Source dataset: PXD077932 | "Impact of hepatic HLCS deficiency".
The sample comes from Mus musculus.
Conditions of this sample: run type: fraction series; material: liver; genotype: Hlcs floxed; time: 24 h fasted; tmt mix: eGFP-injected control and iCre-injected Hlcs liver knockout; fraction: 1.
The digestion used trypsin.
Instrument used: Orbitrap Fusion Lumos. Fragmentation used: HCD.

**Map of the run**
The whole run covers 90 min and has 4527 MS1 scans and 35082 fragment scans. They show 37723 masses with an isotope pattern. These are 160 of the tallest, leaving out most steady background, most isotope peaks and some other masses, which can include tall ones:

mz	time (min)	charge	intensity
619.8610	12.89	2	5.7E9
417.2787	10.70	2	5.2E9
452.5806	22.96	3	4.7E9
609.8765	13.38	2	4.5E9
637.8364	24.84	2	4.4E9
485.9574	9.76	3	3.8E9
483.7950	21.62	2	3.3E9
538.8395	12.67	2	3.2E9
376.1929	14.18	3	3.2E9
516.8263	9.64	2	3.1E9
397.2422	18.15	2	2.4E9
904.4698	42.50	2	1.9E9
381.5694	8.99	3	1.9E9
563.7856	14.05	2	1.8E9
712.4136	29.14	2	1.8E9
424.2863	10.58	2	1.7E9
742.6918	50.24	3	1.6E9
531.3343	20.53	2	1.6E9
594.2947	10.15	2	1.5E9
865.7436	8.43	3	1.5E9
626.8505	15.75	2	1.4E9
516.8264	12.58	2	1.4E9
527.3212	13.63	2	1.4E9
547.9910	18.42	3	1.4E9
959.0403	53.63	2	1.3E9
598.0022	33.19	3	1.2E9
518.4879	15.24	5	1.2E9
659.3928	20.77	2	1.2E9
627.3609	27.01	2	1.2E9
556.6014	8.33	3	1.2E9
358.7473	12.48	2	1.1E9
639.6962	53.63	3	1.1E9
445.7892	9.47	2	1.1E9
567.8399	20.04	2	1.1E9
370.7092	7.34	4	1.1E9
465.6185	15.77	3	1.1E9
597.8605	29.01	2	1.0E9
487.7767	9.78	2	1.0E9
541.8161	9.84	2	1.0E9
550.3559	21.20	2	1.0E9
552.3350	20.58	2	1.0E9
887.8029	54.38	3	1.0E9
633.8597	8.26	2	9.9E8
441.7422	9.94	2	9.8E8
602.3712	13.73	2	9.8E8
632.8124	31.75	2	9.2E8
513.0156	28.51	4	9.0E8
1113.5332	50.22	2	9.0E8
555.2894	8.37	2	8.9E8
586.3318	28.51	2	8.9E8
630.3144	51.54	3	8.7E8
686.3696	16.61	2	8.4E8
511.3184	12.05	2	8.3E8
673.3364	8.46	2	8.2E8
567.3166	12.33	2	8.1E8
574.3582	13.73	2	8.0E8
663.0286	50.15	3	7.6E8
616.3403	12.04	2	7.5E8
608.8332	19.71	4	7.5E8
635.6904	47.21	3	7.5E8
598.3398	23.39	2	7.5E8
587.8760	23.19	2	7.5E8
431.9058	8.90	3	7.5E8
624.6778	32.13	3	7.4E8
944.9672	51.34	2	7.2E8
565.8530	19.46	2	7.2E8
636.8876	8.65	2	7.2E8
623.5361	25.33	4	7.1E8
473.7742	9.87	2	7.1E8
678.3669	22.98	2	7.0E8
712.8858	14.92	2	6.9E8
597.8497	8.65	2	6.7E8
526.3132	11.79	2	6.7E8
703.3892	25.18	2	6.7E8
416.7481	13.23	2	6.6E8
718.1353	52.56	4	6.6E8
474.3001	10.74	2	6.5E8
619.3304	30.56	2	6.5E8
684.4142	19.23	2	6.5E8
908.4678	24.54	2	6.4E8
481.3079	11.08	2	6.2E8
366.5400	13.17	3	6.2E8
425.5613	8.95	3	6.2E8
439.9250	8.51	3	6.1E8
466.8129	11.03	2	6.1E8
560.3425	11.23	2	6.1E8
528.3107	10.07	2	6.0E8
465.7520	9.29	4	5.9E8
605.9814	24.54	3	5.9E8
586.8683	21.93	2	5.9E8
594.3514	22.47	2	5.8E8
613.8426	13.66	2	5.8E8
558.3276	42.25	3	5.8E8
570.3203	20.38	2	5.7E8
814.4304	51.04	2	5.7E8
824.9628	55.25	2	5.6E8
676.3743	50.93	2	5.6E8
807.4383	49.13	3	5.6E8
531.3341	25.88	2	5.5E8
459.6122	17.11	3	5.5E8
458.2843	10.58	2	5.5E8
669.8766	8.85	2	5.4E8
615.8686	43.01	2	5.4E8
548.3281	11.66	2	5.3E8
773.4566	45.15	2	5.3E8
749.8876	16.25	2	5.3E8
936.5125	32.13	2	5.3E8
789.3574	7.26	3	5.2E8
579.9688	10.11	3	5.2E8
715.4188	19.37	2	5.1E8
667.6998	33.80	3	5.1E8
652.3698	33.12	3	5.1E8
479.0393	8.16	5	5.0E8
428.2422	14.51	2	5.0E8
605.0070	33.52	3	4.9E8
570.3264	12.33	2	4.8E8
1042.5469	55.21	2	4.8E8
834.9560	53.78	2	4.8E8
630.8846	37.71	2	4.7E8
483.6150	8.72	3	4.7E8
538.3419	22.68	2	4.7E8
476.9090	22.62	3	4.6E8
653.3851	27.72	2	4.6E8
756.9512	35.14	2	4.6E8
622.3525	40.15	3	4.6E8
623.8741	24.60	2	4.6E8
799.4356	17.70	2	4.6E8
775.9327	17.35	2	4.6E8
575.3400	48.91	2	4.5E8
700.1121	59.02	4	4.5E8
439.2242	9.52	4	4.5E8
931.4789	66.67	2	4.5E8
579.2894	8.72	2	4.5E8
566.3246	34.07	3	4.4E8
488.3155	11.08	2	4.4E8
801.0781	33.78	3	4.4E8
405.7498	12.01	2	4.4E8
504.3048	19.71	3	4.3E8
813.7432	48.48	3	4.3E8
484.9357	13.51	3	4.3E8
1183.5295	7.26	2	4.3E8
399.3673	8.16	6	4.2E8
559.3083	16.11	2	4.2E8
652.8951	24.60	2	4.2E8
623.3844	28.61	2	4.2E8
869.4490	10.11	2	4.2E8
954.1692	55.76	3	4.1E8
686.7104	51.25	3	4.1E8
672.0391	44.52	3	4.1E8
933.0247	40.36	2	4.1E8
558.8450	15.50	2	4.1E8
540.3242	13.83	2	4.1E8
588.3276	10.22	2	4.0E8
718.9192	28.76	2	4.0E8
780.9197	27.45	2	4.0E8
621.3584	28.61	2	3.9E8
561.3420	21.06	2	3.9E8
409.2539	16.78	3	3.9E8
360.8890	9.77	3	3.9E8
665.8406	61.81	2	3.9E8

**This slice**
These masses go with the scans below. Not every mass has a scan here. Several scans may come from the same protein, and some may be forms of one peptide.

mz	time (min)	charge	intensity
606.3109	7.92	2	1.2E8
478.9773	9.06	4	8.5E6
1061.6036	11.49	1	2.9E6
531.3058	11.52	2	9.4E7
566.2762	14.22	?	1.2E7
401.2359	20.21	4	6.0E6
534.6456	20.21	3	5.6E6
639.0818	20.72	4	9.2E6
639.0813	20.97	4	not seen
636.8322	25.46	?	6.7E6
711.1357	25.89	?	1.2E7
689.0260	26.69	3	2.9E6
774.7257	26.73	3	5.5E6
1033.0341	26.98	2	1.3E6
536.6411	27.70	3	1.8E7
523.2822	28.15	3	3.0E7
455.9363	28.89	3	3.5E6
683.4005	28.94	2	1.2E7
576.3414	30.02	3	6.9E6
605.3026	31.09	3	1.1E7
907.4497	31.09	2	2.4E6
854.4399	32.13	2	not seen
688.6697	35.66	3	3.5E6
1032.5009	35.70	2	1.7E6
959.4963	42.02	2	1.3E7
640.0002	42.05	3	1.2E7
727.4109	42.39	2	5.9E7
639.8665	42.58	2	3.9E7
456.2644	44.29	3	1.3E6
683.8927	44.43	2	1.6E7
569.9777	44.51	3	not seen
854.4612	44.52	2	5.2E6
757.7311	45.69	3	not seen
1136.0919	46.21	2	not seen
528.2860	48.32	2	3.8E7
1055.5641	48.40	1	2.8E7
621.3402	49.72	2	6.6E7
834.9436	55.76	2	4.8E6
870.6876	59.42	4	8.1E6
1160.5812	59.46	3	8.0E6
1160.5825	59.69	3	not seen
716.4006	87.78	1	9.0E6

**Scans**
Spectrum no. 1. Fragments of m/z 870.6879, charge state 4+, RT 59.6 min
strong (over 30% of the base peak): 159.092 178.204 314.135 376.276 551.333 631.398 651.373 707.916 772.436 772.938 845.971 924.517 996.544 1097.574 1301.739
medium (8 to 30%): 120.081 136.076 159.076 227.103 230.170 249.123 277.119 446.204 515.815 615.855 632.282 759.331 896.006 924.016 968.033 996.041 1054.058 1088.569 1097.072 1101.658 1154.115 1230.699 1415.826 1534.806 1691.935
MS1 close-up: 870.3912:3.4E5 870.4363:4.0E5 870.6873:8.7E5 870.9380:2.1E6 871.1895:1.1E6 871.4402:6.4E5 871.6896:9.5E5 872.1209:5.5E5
First choice: SAAPESPGYQWLSDGSGVFEIAEASGVRPGTK[+229.1629] (prob. 90%)
Peaks accounted for:
- 120.081: immonium F
- 136.076: immonium Y
- 159.076: b2
- 159.092: immonium W
- 227.103: int. PE
- 230.170: tag ion
- 249.123: int. FE-CO
- 277.119: int. FE
- 314.135: int. PES
- 376.276: y1
- 446.204: int. PGYQ
- 515.815: y8^2
- 551.333: y9^2
- 615.855: y10^2
- 631.398: y4
- 632.282: int. PGYQW
- 651.373: y11^2
- 707.916: y12^2
- 772.436: y13^2
- 772.938: y13^2 isotope
- 845.971: y14^2
- 924.016: y16^2
- 924.517: y16^2 isotope
- 996.041: y18^2
- 996.544: y18^2 isotope
- 1088.569: y20-NH3^2
- 1097.072: y20^2
- 1101.658: y9
- 1230.699: y10
- 1301.739: y11

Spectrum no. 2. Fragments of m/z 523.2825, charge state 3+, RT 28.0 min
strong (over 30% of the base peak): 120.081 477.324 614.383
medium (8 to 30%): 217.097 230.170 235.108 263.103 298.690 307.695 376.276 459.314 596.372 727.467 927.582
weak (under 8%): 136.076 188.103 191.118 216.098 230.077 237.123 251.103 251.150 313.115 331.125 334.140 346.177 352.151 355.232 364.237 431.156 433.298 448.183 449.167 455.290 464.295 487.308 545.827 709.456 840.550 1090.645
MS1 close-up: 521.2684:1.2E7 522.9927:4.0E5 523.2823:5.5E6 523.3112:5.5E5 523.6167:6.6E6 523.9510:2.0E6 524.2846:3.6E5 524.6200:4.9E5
First choice: FDNTYSLLHTK[+229.1629] (prob. 99%)
Peaks accounted for:
- 120.081: immonium F
- 136.076: immonium Y
- 188.103: int. NT-CO
- 216.098: int. NT
- 230.077: int. DN
- 230.170: tag ion
- 235.108: a2
- 251.103: int. YS
- 251.150: int. LH
- 263.103: b2
- 298.690: y3-H2O^2
- 307.695: y3^2
- 313.115: int. DNT-H2O
- 331.125: int. DNT
- 334.140: int. TYS-H2O
- 352.151: int. TYS
- 355.232: y4-H2O^2
- 364.237: y4^2
- 376.276: y1
- 455.290: y6-H2O^2
- 459.314: y2-H2O
- 464.295: y6^2
- 477.324: y2
- 545.827: y7^2
- 596.372: y3-H2O
- 614.383: y3
- 709.456: y4-H2O
- 727.467: y4
- 840.550: y5
- 927.582: y6
- 1090.645: y7

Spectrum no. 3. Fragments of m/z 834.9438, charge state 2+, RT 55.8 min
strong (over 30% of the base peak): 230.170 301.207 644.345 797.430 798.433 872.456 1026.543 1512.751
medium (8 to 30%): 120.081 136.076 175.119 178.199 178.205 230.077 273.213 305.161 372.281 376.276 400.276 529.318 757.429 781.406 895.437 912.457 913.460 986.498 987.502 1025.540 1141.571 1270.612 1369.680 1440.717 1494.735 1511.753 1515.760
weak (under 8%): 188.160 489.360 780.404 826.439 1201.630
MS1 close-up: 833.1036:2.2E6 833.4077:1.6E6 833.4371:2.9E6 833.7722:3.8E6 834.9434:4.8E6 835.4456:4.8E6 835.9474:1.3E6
First choice: [+229.1629]-AVEDLN[+0.9840]NLTFFR (prob. 99%)
Peaks accounted for:
- 120.081: immonium F
- 175.119: y1
- 230.077: int. N[+0.9840]N
- 230.170: tag ion
- 273.213: a1
- 301.207: b1
- 305.161: y2-NH3
- 372.281: a2
- 400.276: b2
- 529.318: b3
- 644.345: b4
- 757.429: b5
- 780.404: y6-NH3
- 797.430: y6
- 872.456: b6
- 895.437: y7-NH3
- 912.457: y7
- 986.498: b7
- 987.502: b7 isotope
- 1025.540: y8

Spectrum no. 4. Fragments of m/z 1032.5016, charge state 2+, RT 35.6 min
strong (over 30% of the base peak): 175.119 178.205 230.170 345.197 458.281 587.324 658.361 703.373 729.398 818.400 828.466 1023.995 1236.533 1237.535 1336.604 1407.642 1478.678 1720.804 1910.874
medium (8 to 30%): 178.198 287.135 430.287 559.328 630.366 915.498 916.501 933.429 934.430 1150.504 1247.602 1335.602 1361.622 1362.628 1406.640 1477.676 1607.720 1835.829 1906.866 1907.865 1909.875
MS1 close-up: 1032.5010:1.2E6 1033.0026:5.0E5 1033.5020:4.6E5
First choice: [+229.1629]-DLEAAVSSEDDTANLER (prob. 99%)
Peaks accounted for:
- 175.119: y1
- 230.170: tag ion
- 287.135: y2-NH3
- 345.197: b1
- 430.287: a2
- 458.281: b2
- 559.328: a3
- 587.324: b3
- 630.366: a4
- 658.361: b4
- 703.373: y6
- 729.398: b5
- 818.400: y7
- 828.466: b6
- 915.498: b7
- 916.501: b7 isotope
- 933.429: y8
- 1023.995: prec-NH3^2
- 1236.533: y11
- 1335.602: y12
- 1361.622: b11
- 1406.640: y13
- 1407.642: y13 isotope
- 1477.676: y14

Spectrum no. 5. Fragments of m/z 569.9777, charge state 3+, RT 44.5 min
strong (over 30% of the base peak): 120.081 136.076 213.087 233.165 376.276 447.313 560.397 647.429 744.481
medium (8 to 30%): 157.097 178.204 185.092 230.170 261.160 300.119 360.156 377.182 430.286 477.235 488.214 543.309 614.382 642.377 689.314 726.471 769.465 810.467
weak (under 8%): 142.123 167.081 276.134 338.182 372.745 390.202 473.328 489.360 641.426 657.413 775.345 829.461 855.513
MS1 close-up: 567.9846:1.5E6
First choice: FLESPDFQPSIAK[+229.1629] (prob. 99%)
Peaks accounted for:
- 120.081: immonium F
- 157.097: int. SP-CO
- 167.081: int. SP-H2O
- 185.092: int. SP
- 213.087: int. PD
- 230.170: tag ion
- 233.165: a2
- 261.160: b2
- 276.134: int. FQ
- 300.119: int. SPD
- 360.156: int. PDF
- 372.745: y5^2
- 376.276: y1
- 390.202: b3
- 430.286: y2-NH3
- 447.313: y2
- 477.235: b4
- 488.214: int. PDFQ
- 560.397: y3
- 647.429: y4
- 689.314: b6
- 726.471: y5-H2O
- 744.481: y5
- 855.513: y6-NH3

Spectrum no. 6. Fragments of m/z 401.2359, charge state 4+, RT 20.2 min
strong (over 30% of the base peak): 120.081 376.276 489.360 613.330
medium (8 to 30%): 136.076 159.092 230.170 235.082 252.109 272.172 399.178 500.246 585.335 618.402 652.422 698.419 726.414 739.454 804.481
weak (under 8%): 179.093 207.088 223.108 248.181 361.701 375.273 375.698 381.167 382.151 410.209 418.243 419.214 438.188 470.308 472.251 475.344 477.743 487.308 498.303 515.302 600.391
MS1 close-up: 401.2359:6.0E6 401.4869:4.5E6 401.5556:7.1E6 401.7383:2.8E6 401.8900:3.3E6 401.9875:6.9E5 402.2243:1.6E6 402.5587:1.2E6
First choice: IDREVLHSYLK[+229.1629] (prob. 99%)
Peaks accounted for:
- 136.076: immonium Y
- 230.170: tag ion
- 376.276: y1
- 489.360: y2
- 498.303: int. REVL
- 500.246: int. DREV
- 585.335: a5
- 613.330: b5
- 652.422: y3
- 698.419: a6
- 726.414: b6
- 739.454: y4

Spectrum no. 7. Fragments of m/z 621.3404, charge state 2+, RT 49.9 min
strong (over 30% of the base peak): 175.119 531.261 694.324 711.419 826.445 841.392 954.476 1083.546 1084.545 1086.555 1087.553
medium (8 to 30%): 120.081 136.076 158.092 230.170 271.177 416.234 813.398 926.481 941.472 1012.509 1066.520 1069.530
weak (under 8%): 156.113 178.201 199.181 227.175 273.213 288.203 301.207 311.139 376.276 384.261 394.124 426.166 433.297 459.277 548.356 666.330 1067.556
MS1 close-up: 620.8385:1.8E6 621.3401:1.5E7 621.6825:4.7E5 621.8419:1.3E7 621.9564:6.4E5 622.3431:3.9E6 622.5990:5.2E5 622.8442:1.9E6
First choice: [+229.1629]-ADDYFLLR (prob. 99%)
Peaks accounted for:
- 120.081: immonium F
- 136.076: immonium Y
- 158.092: y1-NH3
- 175.119: y1
- 199.181: int. LL-CO
- 227.175: int. LL
- 230.170: tag ion
- 271.177: y2-NH3
- 273.213: a1
- 288.203: y2
- 301.207: b1
- 311.139: int. YF
- 384.261: y3-NH3
- 394.124: int. DDY
- 416.234: b2
- 426.166: int. DYF
- 531.261: b3
- 548.356: y4
- 666.330: a4
- 694.324: b4
- 711.419: y5
- 813.398: a5
- 826.445: y6
- 841.392: b5
- 926.481: a6
- 941.472: y7
- 954.476: b6
- 1067.556: b7

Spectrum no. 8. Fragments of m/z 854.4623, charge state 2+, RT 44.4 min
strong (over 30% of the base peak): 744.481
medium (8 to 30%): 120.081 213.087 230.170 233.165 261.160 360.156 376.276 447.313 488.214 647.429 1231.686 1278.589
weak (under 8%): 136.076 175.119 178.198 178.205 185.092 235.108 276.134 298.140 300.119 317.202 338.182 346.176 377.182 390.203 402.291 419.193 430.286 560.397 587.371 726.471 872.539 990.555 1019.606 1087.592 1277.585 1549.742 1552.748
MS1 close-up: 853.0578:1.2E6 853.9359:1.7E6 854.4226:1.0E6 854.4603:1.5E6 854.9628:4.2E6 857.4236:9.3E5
Same neutral mass as scan 5, at another charge and at about the same time. The peaks in common include that scan's b2, b3, y1, y2, y3, y4 and y5.
First choice: FLESPDFQPSIAK[+229.1629] (prob. 99%)
Peaks accounted for:
- 120.081: immonium F
- 185.092: int. SP
- 213.087: int. PD
- 230.170: tag ion
- 233.165: a2
- 261.160: b2
- 276.134: int. FQ
- 300.119: int. SPD
- 360.156: int. PDF
- 376.276: y1
- 390.203: b3
- 430.286: y2-NH3
- 447.313: y2
- 488.214: int. PDFQ
- 560.397: y3
- 647.429: y4
- 726.471: y5-H2O
- 744.481: y5
- 872.539: y6
- 1019.606: y7
- 1231.686: y9

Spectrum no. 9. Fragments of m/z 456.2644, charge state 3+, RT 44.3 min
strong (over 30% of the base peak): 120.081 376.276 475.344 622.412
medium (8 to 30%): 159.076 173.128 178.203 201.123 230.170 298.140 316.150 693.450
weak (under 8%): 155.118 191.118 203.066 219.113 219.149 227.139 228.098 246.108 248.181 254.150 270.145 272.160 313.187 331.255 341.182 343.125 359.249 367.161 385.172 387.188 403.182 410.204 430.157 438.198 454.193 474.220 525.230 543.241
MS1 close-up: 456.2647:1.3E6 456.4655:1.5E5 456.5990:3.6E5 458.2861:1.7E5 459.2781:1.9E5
First choice: SASIDSLAFVK[+229.1629] (prob. 99%)
Peaks accounted for:
- 120.081: immonium F
- 159.076: b2
- 173.128: int. SI-CO
- 191.118: int. AF-CO
- 201.123: int. SI
- 203.066: int. DS
- 219.113: int. AF
- 228.098: b3-H2O
- 230.170: tag ion
- 246.108: b3
- 254.150: int. ASI-H2O
- 272.160: int. ASI
- 298.140: int. SID-H2O
- 316.150: int. SID
- 341.182: b4-H2O
- 359.249: y1-NH3
- 376.276: y1
- 387.188: int. ASID
- 403.182: int. SIDS
- 474.220: b5
- 475.344: y2
- 543.241: b6-H2O
- 622.412: y3
- 693.450: y4

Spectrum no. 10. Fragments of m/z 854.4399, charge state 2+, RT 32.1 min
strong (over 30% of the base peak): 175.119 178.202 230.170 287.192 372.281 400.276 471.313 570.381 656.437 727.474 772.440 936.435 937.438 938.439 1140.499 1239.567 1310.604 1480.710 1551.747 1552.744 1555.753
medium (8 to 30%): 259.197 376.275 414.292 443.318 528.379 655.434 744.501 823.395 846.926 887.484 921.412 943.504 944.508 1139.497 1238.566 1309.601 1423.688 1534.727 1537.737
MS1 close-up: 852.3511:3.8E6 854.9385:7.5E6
First choice: [+229.1629]-GLAVSDNGPC[+57.0215]LGYR (prob. 99%)
Peaks accounted for:
- 175.119: y1
- 230.170: tag ion
- 259.197: a1
- 287.192: b1
- 372.281: a2
- 400.276: b2
- 443.318: a3
- 471.313: b3
- 570.381: b4
- 772.440: b6
- 936.435: y8
- 943.504: b8

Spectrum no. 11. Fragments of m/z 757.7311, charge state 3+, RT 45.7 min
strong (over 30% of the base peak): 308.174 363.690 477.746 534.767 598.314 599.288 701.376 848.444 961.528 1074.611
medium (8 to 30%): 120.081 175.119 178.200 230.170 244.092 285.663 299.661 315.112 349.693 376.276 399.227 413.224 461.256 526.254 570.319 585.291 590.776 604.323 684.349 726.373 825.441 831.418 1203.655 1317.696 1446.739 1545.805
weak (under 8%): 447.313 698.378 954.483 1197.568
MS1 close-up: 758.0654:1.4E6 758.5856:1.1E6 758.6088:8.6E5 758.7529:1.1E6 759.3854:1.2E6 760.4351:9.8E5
First choice: [+229.1629]-GSSHQVENEILFPGC[+57.0215]VLR (prob. 99%)
Peaks accounted for:
- 120.081: immonium F
- 175.119: y1
- 230.170: tag ion
- 244.092: int. EN
- 299.661: b4^2
- 315.112: int. PGC[+57.0215]
- 363.690: b5^2
- 413.224: b6^2
- 461.256: b3
- 477.746: b7^2
- 526.254: b8-NH3^2
- 534.767: b8^2
- 570.319: a4
- 590.776: b9-NH3^2
- 598.314: b4
- 599.288: b9^2
- 604.323: y5
- 684.349: y6-NH3
- 698.378: a5
- 701.376: y6
- 726.373: b5
- 825.441: b6
- 831.418: y7-NH3
- 848.444: y7
- 954.483: b7
- 961.528: y8
- 1074.611: y9
- 1197.568: b9
- 1203.655: y10
- 1317.696: y11
- 1446.739: y12
- 1545.805: y13

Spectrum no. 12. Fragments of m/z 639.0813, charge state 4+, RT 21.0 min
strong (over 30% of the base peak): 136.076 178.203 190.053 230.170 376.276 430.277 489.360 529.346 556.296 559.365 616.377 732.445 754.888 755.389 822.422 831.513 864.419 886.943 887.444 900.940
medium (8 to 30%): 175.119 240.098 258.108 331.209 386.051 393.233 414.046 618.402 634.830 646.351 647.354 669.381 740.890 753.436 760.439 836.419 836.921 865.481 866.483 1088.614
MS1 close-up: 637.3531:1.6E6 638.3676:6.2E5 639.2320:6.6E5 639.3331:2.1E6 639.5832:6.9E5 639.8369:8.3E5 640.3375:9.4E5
First choice: [+229.1629]-YYLSNQERPQYEHSVVVGR (prob. 99%)
Peaks accounted for:
- 136.076: immonium Y
- 175.119: y1
- 230.170: tag ion
- 331.209: y3
- 393.233: b1
- 430.277: y4
- 529.346: y5
- 556.296: b2
- 616.377: y6
- 634.830: prec-NH3^4
- 669.381: b3
- 753.436: y7
- 754.888: b10^2
- 755.389: b10^2 isotope
- 836.419: b11^2
- 836.921: b11^2 isotope
- 900.940: b12^2

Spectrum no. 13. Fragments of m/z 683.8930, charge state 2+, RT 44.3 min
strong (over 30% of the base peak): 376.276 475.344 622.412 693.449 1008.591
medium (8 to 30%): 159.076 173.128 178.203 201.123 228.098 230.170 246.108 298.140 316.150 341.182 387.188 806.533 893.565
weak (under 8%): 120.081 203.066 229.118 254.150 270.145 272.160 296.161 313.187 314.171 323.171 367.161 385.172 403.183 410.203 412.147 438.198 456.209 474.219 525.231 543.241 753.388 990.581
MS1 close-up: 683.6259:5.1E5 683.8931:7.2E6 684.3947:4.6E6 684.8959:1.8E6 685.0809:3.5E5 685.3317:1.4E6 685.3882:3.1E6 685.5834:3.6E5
Same neutral mass as scan 9, at another charge and at about the same time. Recurring here: scan 9's b2, b3, b5, y1, y2, y3 and y4.
First choice: SASIDSLAFVK[+229.1629] (prob. 99%)
Peaks accounted for:
- 120.081: immonium F
- 159.076: b2
- 173.128: int. SI-CO
- 201.123: int. SI
- 203.066: int. DS
- 228.098: b3-H2O
- 229.118: int. ID
- 230.170: tag ion
- 246.108: b3
- 254.150: int. ASI-H2O
- 272.160: int. ASI
- 298.140: int. SID-H2O
- 316.150: int. SID
- 341.182: b4-H2O
- 376.276: y1
- 387.188: int. ASID
- 403.183: int. SIDS
- 456.209: b5-H2O
- 474.219: b5
- 475.344: y2
- 543.241: b6-H2O
- 622.412: y3
- 693.449: y4
- 806.533: y5
- 893.565: y6
- 990.581: y7-H2O
- 1008.591: y7

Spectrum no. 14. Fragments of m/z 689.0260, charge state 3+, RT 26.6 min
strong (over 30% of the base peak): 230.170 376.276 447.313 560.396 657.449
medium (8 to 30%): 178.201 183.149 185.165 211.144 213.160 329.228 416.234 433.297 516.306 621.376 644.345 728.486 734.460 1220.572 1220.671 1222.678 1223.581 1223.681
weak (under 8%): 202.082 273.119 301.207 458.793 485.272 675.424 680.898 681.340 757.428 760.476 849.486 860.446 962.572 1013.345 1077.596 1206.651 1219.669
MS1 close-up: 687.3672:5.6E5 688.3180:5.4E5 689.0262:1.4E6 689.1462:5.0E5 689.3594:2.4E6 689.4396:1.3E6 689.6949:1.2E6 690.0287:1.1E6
First choice: IVSNASC[+57.0215]TTNC[+57.0215]LSPLAK[+229.1629] (prob. 90%)
Peaks accounted for:
- 183.149: int. PL-CO
- 185.165: a2
- 202.082: int. SN
- 211.144: int. PL
- 213.160: b2
- 230.170: tag ion
- 273.119: int. SNA
- 329.228: y4^2
- 376.276: y1
- 447.313: y2
- 485.272: b5
- 560.396: y3
- 657.449: y4

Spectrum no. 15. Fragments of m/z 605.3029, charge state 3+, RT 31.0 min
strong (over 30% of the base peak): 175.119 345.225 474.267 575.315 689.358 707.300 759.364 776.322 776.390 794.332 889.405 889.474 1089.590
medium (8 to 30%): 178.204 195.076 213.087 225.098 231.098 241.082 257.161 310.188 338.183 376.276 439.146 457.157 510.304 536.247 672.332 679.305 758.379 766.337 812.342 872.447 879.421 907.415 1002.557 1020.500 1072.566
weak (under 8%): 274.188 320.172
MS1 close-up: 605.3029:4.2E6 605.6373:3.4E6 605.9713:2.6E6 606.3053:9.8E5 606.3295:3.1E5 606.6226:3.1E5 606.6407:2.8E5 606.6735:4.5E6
First choice: EEESLHSIISNTEAVR (prob. 99%)
Peaks accounted for:
- 175.119: y1
- 225.098: int. HS
- 231.098: a2
- 241.082: b2-H2O
- 257.161: y2-NH3
- 274.188: y2
- 320.172: int. SLH-H2O
- 338.183: int. SLH
- 345.225: y3
- 457.157: b4-H2O
- 474.267: y4
- 575.315: y5
- 672.332: y6-NH3
- 689.358: y6
- 707.300: b6-H2O
- 758.379: y7-H2O
- 759.364: y7-NH3
- 776.390: y7
- 794.332: b7-H2O
- 812.342: b7
- 872.447: y8-NH3
- 889.474: y8
- 907.415: b8-H2O
- 1002.557: y9
- 1020.500: b9-H2O
- 1072.566: y10-NH3
- 1089.590: y10

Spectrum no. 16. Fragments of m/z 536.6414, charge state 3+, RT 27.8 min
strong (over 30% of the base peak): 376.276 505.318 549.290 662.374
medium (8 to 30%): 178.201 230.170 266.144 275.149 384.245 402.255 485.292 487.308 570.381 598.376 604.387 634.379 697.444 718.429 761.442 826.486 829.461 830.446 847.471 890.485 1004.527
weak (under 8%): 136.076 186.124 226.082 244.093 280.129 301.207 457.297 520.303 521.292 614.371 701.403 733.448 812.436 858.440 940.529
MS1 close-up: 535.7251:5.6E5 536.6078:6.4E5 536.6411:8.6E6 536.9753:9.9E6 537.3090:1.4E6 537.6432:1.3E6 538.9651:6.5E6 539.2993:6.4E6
First choice: [+229.1629]-ATM[+15.9949]LVENVEK[+229.1629] (prob. 99%)
Peaks accounted for:
- 226.082: int. EN-H2O
- 230.170: tag ion
- 244.093: int. EN
- 301.207: b1
- 376.276: y1
- 384.245: b2-H2O
- 402.255: b2
- 485.292: b3-CH4SO
- 487.308: y2-H2O
- 505.318: y2
- 521.292: a3
- 549.290: b3
- 598.376: b4-CH4SO
- 604.387: y3
- 634.379: a4
- 662.374: b4
- 697.444: b5-CH4SO
- 701.403: y4-NH3
- 718.429: y4
- 733.448: a5
- 761.442: b5
- 826.486: b6-CH4SO
- 829.461: y5-H2O
- 830.446: y5-NH3
- 847.471: y5
- 890.485: b6
- 940.529: b7-CH4SO
- 1004.527: b7

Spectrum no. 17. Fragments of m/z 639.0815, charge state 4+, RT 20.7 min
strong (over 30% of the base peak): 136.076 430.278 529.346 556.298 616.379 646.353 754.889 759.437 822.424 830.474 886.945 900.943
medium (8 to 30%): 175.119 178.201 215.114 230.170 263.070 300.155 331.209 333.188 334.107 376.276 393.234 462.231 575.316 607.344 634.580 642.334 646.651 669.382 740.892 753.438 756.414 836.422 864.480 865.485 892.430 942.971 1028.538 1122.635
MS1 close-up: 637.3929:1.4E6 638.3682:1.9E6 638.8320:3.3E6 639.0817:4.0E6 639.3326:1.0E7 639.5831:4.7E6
The same precursor as scan 12 and at about the same time. The peaks in common include that scan's b11^2, b12^2, y1, y3, y4, y5, y6 and y7.
First choice: [+229.1629]-YYLSNQERPQYEHSVVVGR (prob. 99%)
Peaks accounted for:
- 136.076: immonium Y
- 175.119: y1
- 215.114: y2-NH3
- 230.170: tag ion
- 331.209: y3
- 393.234: b1
- 430.278: y4
- 529.346: y5
- 556.298: b2
- 616.379: y6
- 634.580: prec-H2O^4
- 642.334: b8^2
- 646.651: b13^3
- 669.382: b3
- 753.438: y7
- 754.889: b10^2
- 756.414: b4
- 836.422: b11^2
- 892.430: b12-NH3^2
- 900.943: b12^2
- 942.971: y16^2

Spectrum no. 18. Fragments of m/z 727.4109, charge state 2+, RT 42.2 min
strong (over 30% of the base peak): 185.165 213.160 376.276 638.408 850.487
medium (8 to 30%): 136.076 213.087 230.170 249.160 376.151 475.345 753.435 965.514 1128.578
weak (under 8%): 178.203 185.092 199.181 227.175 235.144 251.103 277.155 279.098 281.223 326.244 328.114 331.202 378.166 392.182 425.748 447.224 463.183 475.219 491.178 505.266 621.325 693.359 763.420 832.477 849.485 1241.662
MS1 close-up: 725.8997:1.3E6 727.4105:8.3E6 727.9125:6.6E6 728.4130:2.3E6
First choice: VLLYDPDYVK[+229.1629] (prob. 99%)
Peaks accounted for:
- 136.076: immonium Y
- 185.092: int. DP-CO
- 185.165: a2
- 199.181: int. LL-CO
- 213.087: int. DP
- 213.160: b2
- 227.175: int. LL
- 230.170: tag ion
- 249.160: int. LY-CO
- 251.103: int. YD-CO
- 277.155: int. LY
- 279.098: int. YD
- 326.244: b3
- 328.114: int. DPD
- 376.151: int. YDP
- 376.276: y1
- 378.166: int. DYV
- 392.182: int. LYD
- 425.748: y5^2
- 475.219: int. PDYV
- 475.345: y2
- 491.178: int. YDPD
- 505.266: int. LLYD
- 638.408: y3
- 753.435: y4
- 832.477: y5-H2O
- 850.487: y5
- 965.514: y6
- 1128.578: y7
- 1241.662: y8

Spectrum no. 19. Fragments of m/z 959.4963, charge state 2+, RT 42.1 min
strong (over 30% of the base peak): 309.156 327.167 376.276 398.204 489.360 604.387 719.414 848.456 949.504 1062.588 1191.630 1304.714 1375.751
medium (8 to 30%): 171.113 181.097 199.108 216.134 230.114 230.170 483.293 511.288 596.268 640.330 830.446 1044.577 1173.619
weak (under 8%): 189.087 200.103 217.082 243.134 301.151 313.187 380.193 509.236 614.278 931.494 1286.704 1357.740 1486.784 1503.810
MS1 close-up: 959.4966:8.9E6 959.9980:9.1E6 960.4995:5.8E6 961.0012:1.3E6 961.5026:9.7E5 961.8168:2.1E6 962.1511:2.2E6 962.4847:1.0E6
First choice: SEPTQALELTEDDIK[+229.1629] (prob. 99%)
Peaks accounted for:
- 171.113: int. PT-CO
- 181.097: int. PT-H2O
- 189.087: a2
- 199.108: int. PT
- 200.103: int. QA
- 217.082: b2
- 230.114: int. TQ
- 230.170: tag ion
- 243.134: int. LE
- 301.151: int. TQA
- 309.156: int. PTQ-H2O
- 313.187: int. QAL
- 327.167: int. PTQ
- 376.276: y1
- 398.204: int. PTQA
- 489.360: y2
- 511.288: int. PTQAL
- 596.268: b6-H2O
- 604.387: y3
- 614.278: b6
- 640.330: int. PTQALE
- 719.414: y4
- 830.446: y5-H2O
- 848.456: y5
- 931.494: y6-H2O
- 949.504: y6
- 1044.577: y7-H2O
- 1062.588: y7
- 1173.619: y8-H2O
- 1191.630: y8
- 1286.704: y9-H2O
- 1304.714: y9
- 1357.740: y10-H2O
- 1375.751: y10
- 1486.784: y11-NH3
- 1503.810: y11

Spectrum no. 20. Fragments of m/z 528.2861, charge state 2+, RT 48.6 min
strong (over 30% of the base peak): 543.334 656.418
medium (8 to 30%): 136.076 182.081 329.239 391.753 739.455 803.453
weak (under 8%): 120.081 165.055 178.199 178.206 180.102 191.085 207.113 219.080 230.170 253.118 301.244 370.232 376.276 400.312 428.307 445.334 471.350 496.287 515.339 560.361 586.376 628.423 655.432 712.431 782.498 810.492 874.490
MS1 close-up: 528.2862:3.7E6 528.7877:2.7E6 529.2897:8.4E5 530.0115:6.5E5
First choice: [+229.1629]-VVDLM[+15.9949]AY (prob. 99%)
Peaks accounted for:
- 136.076: immonium Y
- 182.081: y1
- 191.085: int. M[+15.9949]A-CO
- 219.080: int. M[+15.9949]A
- 230.170: tag ion
- 253.118: y2
- 301.244: a1
- 329.239: b1
- 400.312: a2
- 428.307: b2
- 496.287: prec-CH4SO^2
- 515.339: a3
- 543.334: b3
- 628.423: a4
- 656.418: b4
- 739.455: b5-CH4SO
- 803.453: b5
- 810.492: b6-CH4SO
- 874.490: b6

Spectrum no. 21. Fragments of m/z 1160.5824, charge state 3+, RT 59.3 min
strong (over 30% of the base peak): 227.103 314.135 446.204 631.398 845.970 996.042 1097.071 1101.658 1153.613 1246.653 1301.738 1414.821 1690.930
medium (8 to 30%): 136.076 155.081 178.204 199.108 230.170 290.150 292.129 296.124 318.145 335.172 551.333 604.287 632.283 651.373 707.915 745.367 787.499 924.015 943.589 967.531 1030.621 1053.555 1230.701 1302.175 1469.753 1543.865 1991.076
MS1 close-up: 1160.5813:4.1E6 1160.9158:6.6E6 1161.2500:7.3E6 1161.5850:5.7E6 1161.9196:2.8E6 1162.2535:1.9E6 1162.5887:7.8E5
The same neutral mass as scan 1, in a different charge state and at about the same time. Shared peaks include that scan's y10, y11, y11^2, y12^2, y14^2, y16^2, y18^2 and y20^2.
First choice: SAAPESPGYQWLSDGSGVFEIAEASGVRPGTK[+229.1629] (prob. 99%)
Peaks accounted for:
- 136.076: immonium Y
- 155.081: int. PG
- 199.108: int. PE-CO
- 227.103: int. PE
- 230.170: tag ion
- 292.129: int. YQ
- 296.124: int. PES-H2O
- 314.135: int. PES
- 318.145: int. PGY
- 446.204: int. PGYQ
- 551.333: y9^2
- 631.398: y4
- 632.283: int. PGYQW
- 651.373: y11^2
- 707.915: y12^2
- 745.367: int. PGYQWL
- 787.499: y5
- 845.970: y14^2
- 924.015: y16^2
- 943.589: y7
- 967.531: y17^2
- 996.042: y18^2
- 1030.621: y8
- 1053.555: y19^2
- 1097.071: y20^2
- 1101.658: y9
- 1153.613: y21^2
- 1230.701: y10
- 1246.653: y22^2
- 1301.738: y11
- 1302.175: y23-NH3^2
- 1414.821: y12
- 1543.865: y13
- 1690.930: y14
- 1991.076: y18

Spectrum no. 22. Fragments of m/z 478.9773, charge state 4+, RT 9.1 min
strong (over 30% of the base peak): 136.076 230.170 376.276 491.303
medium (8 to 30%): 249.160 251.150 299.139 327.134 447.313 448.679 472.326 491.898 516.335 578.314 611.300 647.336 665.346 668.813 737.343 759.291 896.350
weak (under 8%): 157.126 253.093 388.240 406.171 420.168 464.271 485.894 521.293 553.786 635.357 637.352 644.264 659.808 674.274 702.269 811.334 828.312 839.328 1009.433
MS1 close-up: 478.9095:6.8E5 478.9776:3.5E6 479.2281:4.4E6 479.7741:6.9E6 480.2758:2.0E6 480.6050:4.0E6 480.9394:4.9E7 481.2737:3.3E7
First choice: YYLHDDREGEGSDK[+229.1629] (prob. 99%)
Peaks accounted for:
- 136.076: immonium Y
- 230.170: tag ion
- 251.150: int. LH
- 253.093: int. HD
- 299.139: a2
- 327.134: b2
- 376.276: y1
- 491.303: y2
- 491.898: y11^3
- 553.786: y8^2
- 611.300: y9^2
- 635.357: y4
- 659.808: y10-H2O^2
- 668.813: y10^2
- 737.343: y11^2

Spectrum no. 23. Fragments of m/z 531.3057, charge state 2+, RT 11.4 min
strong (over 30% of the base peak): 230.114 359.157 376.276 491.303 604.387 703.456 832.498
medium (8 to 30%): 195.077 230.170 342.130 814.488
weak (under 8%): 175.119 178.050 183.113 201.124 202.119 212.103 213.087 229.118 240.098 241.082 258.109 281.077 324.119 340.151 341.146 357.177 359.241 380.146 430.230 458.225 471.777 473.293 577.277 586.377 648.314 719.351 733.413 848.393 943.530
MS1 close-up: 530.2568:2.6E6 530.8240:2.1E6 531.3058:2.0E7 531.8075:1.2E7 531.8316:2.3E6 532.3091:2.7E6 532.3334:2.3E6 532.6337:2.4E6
First choice: TQEVLDK[+229.1629] (prob. 99%)
Peaks accounted for:
- 201.124: int. EV-CO
- 202.119: a2
- 212.103: b2-H2O
- 213.087: b2-NH3
- 229.118: int. EV
- 230.114: b2
- 230.170: tag ion
- 240.098: int. QE-H2O
- 258.109: int. QE
- 341.146: b3-H2O
- 342.130: b3-NH3
- 357.177: int. QEV
- 359.157: b3
- 376.276: y1
- 430.230: a4
- 458.225: b4
- 471.777: y6-H2O^2
- 473.293: y2-H2O
- 491.303: y2
- 586.377: y3-H2O
- 604.387: y3
- 703.456: y4
- 814.488: y5-H2O
- 832.498: y5
- 943.530: y6-NH3

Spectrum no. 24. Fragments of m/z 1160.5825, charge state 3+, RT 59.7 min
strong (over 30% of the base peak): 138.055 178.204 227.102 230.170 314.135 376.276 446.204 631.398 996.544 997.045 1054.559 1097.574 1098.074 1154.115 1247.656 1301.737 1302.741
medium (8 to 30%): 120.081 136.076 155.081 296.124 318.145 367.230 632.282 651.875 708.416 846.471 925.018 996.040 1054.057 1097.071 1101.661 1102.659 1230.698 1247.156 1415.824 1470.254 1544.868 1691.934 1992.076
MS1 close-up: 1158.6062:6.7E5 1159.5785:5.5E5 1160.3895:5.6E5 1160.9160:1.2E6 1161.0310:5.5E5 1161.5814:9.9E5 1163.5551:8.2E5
The same precursor as scan 21 and at about the same time. The peaks in common include that scan's y4, y9, y10, y11, y18^2 and y20^2.
First choice: SAAPESPGYQWLSDGSGVFEIAEASGVRPGTK[+229.1629] (prob. 60%)
Peaks accounted for:
- 120.081: immonium F
- 136.076: immonium Y
- 230.170: tag ion
- 376.276: y1
- 631.398: y4
- 996.040: y18^2
- 996.544: y18^2 isotope
- 997.045: y18^2 2nd isotope
- 1097.071: y20^2
- 1101.661: y9
- 1102.659: y9 isotope
- 1230.698: y10
- 1301.737: y11
- 1302.741: y11 isotope

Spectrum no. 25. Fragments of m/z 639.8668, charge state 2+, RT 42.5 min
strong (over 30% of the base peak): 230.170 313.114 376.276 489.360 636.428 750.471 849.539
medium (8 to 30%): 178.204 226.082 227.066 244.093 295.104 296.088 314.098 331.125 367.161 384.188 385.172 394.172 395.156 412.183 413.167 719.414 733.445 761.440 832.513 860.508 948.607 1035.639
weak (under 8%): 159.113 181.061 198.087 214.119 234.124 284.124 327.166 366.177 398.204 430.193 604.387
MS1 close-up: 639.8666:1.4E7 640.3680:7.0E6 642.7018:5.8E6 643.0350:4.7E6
First choice: QDSVVNFLK[+229.1629] (prob. 99%)
Peaks accounted for:
- 214.119: int. VN
- 226.082: b2-H2O
- 227.066: b2-NH3
- 230.170: tag ion
- 244.093: b2
- 313.114: b3-H2O
- 314.098: b3-NH3
- 331.125: b3
- 376.276: y1
- 412.183: b4-H2O
- 413.167: b4-NH3
- 430.193: b4
- 489.360: y2
- 636.428: y3
- 733.445: y4-NH3
- 750.471: y4
- 832.513: y5-NH3
- 849.539: y5
- 948.607: y6
- 1035.639: y7

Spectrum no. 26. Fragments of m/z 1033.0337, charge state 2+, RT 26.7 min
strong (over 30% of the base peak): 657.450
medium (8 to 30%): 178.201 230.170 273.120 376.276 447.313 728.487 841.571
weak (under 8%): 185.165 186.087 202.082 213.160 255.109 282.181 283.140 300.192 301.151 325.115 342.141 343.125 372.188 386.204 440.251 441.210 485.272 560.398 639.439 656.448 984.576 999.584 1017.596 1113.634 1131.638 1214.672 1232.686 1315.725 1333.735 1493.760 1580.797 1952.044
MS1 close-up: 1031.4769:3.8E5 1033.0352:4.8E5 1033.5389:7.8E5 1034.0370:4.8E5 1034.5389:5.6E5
The same neutral mass as scan 14, at another charge and at about the same time. Recurring here: scan 14's b2, b5, y1, y2, y3 and y4.
First choice: IVSNASC[+57.0215]TTNC[+57.0215]LSPLAK[+229.1629] (prob. 99%)
Peaks accounted for:
- 185.165: a2
- 186.087: int. NA
- 202.082: int. SN
- 213.160: b2
- 230.170: tag ion
- 255.109: int. SNA-H2O
- 273.120: int. SNA
- 282.181: b3-H2O
- 283.140: int. VSN-H2O
- 300.192: b3
- 301.151: int. VSN
- 372.188: int. VSNA
- 376.276: y1
- 447.313: y2
- 485.272: b5
- 560.398: y3
- 639.439: y4-H2O
- 657.450: y4
- 999.584: y7-H2O
- 1017.596: y7
- 1113.634: y8-H2O
- 1131.638: y8
- 1214.672: y9-H2O
- 1232.686: y9
- 1315.725: y10-H2O
- 1333.735: y10
- 1493.760: y11
- 1580.797: y12

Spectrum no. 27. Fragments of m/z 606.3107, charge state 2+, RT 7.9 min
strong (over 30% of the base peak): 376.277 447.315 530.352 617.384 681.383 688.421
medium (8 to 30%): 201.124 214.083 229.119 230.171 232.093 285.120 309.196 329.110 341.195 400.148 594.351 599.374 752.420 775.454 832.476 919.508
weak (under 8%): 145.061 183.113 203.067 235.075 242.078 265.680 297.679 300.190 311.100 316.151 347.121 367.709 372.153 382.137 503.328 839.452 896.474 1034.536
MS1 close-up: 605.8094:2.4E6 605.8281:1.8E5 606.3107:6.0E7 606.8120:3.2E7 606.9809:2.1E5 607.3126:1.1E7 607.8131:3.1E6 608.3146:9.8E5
First choice: LDSGSASM[+15.9949]AK[+229.1629] (prob. 99%)
Peaks accounted for:
- 145.061: int. SG
- 201.124: a2
- 203.067: int. DS
- 214.083: int. SGS-H2O
- 229.119: b2
- 230.171: tag ion
- 232.093: int. SGS
- 235.075: int. SM[+15.9949]
- 316.151: b3
- 347.121: int. DSGS
- 367.709: y5-H2O^2
- 376.277: y1
- 447.315: y2
- 530.352: y3-CH4SO
- 594.351: y3
- 617.384: y4-CH4SO
- 681.383: y4
- 688.421: y5-CH4SO
- 752.420: y5
- 775.454: y6-CH4SO
- 832.476: y7-CH4SO
- 839.452: y6
- 896.474: y7
- 919.508: y8-CH4SO
- 1034.536: y9-CH4SO

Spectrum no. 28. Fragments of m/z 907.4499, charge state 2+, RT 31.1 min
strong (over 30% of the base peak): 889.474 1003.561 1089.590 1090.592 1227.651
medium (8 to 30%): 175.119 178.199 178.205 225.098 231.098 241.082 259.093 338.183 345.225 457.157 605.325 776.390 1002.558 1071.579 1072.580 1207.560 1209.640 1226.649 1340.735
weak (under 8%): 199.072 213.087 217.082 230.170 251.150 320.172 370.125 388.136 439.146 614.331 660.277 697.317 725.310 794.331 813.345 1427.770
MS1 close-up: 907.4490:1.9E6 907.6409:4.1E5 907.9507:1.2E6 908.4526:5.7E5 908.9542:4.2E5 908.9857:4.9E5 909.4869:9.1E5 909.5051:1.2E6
Same neutral mass as scan 15, at another charge and at about the same time. The peaks in common include that scan's y1, y3, y7, y8, y9 and y10.
First choice: EEESLHSIISNTEAVR (prob. 99%)
Peaks accounted for:
- 175.119: y1
- 199.072: int. ES-H2O
- 217.082: int. ES
- 225.098: int. HS
- 231.098: a2
- 241.082: b2-H2O
- 251.150: int. LH
- 259.093: b2
- 320.172: int. SLH-H2O
- 338.183: int. SLH
- 345.225: y3
- 370.125: b3-H2O
- 388.136: b3
- 457.157: b4-H2O
- 697.317: a6
- 725.310: b6
- 776.390: y7
- 794.331: b7-H2O
- 889.474: y8
- 1002.558: y9
- 1071.579: y10-H2O
- 1072.580: y10-H2O isotope
- 1089.590: y10
- 1226.649: y11

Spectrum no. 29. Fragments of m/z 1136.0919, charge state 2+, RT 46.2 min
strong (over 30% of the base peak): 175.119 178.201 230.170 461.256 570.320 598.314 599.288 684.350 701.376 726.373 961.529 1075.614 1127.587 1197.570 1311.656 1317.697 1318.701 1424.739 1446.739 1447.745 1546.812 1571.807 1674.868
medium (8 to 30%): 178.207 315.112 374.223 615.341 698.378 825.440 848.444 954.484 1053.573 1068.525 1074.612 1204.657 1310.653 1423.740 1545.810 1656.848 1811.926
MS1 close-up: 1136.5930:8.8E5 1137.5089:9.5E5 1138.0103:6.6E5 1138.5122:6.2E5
The same neutral mass as scan 11, at another charge. The peaks in common include scan 11's y1, y6, y7, y8, y9, y11, y12 and y13.
First choice: [+229.1629]-GSSHQVENEILFPGC[+57.0215]VLR (prob. 99%)
Peaks accounted for:
- 175.119: y1
- 230.170: tag ion
- 315.112: int. PGC[+57.0215]
- 374.223: b2
- 461.256: b3
- 570.320: a4
- 598.314: b4
- 599.288: b9^2
- 684.350: y6-NH3
- 698.378: a5
- 701.376: y6
- 726.373: b5
- 825.440: b6
- 848.444: y7
- 954.484: b7
- 961.529: y8
- 1068.525: b8
- 1074.612: y9
- 1075.614: y9 isotope
- 1127.587: prec-NH3^2
- 1197.570: b9
- 1310.653: b10
- 1311.656: b10 isotope
- 1317.697: y11
- 1318.701: y11 isotope
- 1423.740: b11
- 1424.739: b11 isotope
- 1446.739: y12
- 1447.745: y12 isotope
- 1545.810: y13
- 1656.848: y14-NH3

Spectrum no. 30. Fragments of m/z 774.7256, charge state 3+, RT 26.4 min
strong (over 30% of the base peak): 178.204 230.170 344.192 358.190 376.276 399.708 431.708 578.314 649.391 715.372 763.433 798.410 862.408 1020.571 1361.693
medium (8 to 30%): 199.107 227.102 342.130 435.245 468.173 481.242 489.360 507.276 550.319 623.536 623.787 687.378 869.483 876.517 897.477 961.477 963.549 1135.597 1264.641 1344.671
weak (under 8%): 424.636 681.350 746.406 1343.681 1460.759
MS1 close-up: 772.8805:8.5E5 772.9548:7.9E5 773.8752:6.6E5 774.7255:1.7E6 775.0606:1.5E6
First choice: [+229.1629]-YNAHM[+15.9949]VPEDGSLNC[+57.0215]LK[+229.1629] (prob. 99%)
Peaks accounted for:
- 199.107: int. PE-CO
- 227.102: int. PE
- 230.170: tag ion
- 342.130: int. PED
- 358.190: b4^2
- 376.276: y1
- 431.708: b5^2
- 481.242: b6^2
- 489.360: y2
- 507.276: b2
- 550.319: a3
- 578.314: b3
- 649.391: y3
- 681.350: y10^2
- 687.378: a4
- 715.372: b4
- 746.406: y4-NH3
- 763.433: y4
- 798.410: b5-CH4SO
- 862.408: b5
- 876.517: y5
- 897.477: b6-CH4SO
- 961.477: b6
- 963.549: y6
- 1020.571: y7
- 1135.597: y8
- 1264.641: y9
- 1343.681: y10-H2O
- 1344.671: y10-NH3
- 1361.693: y10
- 1460.759: y11

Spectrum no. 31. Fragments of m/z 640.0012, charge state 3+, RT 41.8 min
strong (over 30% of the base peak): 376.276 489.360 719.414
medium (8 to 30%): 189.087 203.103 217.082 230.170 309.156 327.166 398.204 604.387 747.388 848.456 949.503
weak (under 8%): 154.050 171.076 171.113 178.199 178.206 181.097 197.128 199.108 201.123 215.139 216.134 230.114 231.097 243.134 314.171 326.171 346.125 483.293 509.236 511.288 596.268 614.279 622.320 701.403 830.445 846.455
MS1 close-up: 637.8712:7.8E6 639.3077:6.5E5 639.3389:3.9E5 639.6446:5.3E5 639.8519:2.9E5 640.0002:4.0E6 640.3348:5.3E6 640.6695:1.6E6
Same neutral mass as scan 19, at another charge and at about the same time. Shared peaks include that scan's b2, b6, y1, y2, y3, y4, y5 and y6.
First choice: SEPTQALELTEDDIK[+229.1629] (prob. 99%)
Peaks accounted for:
- 171.113: int. PT-CO
- 181.097: int. PT-H2O
- 189.087: a2
- 197.128: int. LT-H2O
- 199.108: int. PT
- 203.103: int. TE-CO
- 215.139: int. LT
- 217.082: b2
- 230.114: int. TQ
- 230.170: tag ion
- 231.097: int. TE
- 243.134: int. LE
- 309.156: int. PTQ-H2O
- 314.171: int. ALE
- 327.166: int. PTQ
- 346.125: int. TED
- 376.276: y1
- 398.204: int. PTQA
- 489.360: y2
- 511.288: int. PTQAL
- 596.268: b6-H2O
- 604.387: y3
- 614.279: b6
- 701.403: y4-H2O
- 719.414: y4
- 830.445: y5-H2O
- 848.456: y5
- 949.503: y6

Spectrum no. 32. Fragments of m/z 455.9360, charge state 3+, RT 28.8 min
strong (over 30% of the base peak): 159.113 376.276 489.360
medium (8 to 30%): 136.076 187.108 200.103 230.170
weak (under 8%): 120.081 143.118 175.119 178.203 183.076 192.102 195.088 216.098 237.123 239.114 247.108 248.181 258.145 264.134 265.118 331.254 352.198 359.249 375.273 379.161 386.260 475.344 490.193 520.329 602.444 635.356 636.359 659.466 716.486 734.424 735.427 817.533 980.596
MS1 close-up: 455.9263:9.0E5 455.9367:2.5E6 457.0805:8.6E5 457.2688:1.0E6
First choice: SVAQYTGGIIK[+229.1629] (prob. 99%)
Peaks accounted for:
- 136.076: immonium Y
- 159.113: a2
- 187.108: b2
- 200.103: int. AQ
- 216.098: int. TGG
- 230.170: tag ion
- 237.123: int. YT-CO
- 247.108: int. YT-H2O
- 258.145: b3
- 265.118: int. YT
- 359.249: y1-NH3
- 376.276: y1
- 379.161: int. YTGG
- 489.360: y2
- 602.444: y3
- 659.466: y4
- 716.486: y5
- 817.533: y6
- 980.596: y7

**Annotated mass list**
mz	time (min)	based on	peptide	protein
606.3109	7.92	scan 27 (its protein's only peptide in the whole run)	LDSGSASM[+15.9949]AK[+229.1629]	Acadl (rests on one peptide)
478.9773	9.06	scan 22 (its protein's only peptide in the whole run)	YYLHDDREGEGSDK[+229.1629]	Thrap3 (rests on one peptide)
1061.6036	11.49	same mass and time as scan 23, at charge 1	TQEVLDK[+229.1629]	Acsl5
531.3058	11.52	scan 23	TQEVLDK[+229.1629]	Acsl5
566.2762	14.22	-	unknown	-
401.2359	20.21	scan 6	IDREVLHSYLK[+229.1629]	Pmpca
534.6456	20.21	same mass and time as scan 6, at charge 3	IDREVLHSYLK[+229.1629]	Pmpca
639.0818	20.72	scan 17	[+229.1629]-YYLSNQERPQYEHSVVVGR	Sec14l4
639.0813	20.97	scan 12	[+229.1629]-YYLSNQERPQYEHSVVVGR	Sec14l4
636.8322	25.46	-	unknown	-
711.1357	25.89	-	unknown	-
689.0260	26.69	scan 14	IVSNASC[+57.0215]TTNC[+57.0215]LSPLAK[+229.1629]	a variant or close relative of Gapdh
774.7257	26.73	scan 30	[+229.1629]-YNAHM[+15.9949]VPEDGSLNC[+57.0215]LK[+229.1629]	Sec14l4
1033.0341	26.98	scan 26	IVSNASC[+57.0215]TTNC[+57.0215]LSPLAK[+229.1629]	a variant or close relative of Gapdh
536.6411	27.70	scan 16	[+229.1629]-ATM[+15.9949]LVENVEK[+229.1629]	Acsl5
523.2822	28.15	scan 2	FDNTYSLLHTK[+229.1629]	Sec14l4
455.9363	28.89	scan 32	SVAQYTGGIIK[+229.1629]	Pmpca
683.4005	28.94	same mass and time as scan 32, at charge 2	SVAQYTGGIIK[+229.1629]	Pmpca
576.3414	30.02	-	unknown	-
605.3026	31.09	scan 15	EEESLHSIISNTEAVR	Trap1
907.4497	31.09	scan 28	EEESLHSIISNTEAVR	Trap1
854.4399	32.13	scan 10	[+229.1629]-GLAVSDNGPC[+57.0215]LGYR	Acsl5
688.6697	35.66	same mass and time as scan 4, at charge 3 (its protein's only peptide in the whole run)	[+229.1629]-DLEAAVSSEDDTANLER	Igtp (rests on one peptide)
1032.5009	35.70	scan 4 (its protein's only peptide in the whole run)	[+229.1629]-DLEAAVSSEDDTANLER	Igtp (rests on one peptide)
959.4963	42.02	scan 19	SEPTQALELTEDDIK[+229.1629]	Txnl1
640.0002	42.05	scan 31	SEPTQALELTEDDIK[+229.1629]	Txnl1
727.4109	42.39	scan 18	VLLYDPDYVK[+229.1629]	Cyp4a14
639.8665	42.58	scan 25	QDSVVNFLK[+229.1629]	Crat
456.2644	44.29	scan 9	SASIDSLAFVK[+229.1629]	Crat
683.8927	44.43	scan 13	SASIDSLAFVK[+229.1629]	Crat
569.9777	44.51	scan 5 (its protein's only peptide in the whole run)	FLESPDFQPSIAK[+229.1629]	Ppp2r5a (rests on one peptide)
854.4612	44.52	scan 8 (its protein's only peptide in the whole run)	FLESPDFQPSIAK[+229.1629]	Ppp2r5a (rests on one peptide)
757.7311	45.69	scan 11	[+229.1629]-GSSHQVENEILFPGC[+57.0215]VLR	Sec14l4
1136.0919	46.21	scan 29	[+229.1629]-GSSHQVENEILFPGC[+57.0215]VLR	Sec14l4
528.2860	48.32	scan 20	[+229.1629]-VVDLM[+15.9949]AY	Gapdh
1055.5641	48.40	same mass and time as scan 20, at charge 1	[+229.1629]-VVDLM[+15.9949]AY	Gapdh
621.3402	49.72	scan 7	[+229.1629]-ADDYFLLR	Sec14l4
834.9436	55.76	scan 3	[+229.1629]-AVEDLN[+0.9840]NLTFFR	Cyp4a14
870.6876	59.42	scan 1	SAAPESPGYQWLSDGSGVFEIAEASGVRPGTK[+229.1629]	Trap1
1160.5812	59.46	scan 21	SAAPESPGYQWLSDGSGVFEIAEASGVRPGTK[+229.1629]	Trap1
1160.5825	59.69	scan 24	SAAPESPGYQWLSDGSGVFEIAEASGVRPGTK[+229.1629] (uncertain)	Trap1, if the peptide is right
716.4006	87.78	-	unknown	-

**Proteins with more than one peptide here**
- Scans 1, 15, 21 and 28: 2 peptides of Heat shock protein 75 kDa, mitochondrial (Trap1, Q9CQN1). These scans cover residues 69-84 and 223-254 of its 706 residues. Scan 24 may belong here too.
- Scans 2, 7, 11, 12, 17, 29 and 30: 5 peptides of SEC14-like protein 4 (Sec14l4, Q8R0F9). These scans cover residues 33-40, 268-304, 342-357 and 365-375 of its 403 residues.
- Scans 3 and 18: 2 peptides of Cytochrome P450 4A14 (Cyp4a14, O35728). These scans cover residues 94-103 and 217-228 of its 507 residues.
- Scans 6 and 32: 2 peptides of Mitochondrial-processing peptidase subunit alpha (Pmpca, Q9DC61). These scans cover residues 232-242 and 288-298 of its 524 residues.
- Scans 9, 13 and 25: 2 peptides of Carnitine O-acetyltransferase (Crat, P47934). These scans cover residues 187-195 and 470-480 of its 626 residues.
- Scans 10, 16 and 23: 3 peptides of Long-chain-fatty-acid--CoA ligase 5 (Acsl5, Q8JZR0). These scans cover residues 84-97, 191-200 and 511-517 of its 683 residues.
- Scans 14, 20 and 26: 2 peptides of Glyceraldehyde-3-phosphate dehydrogenase (Gapdh, P16858) or of its close relatives.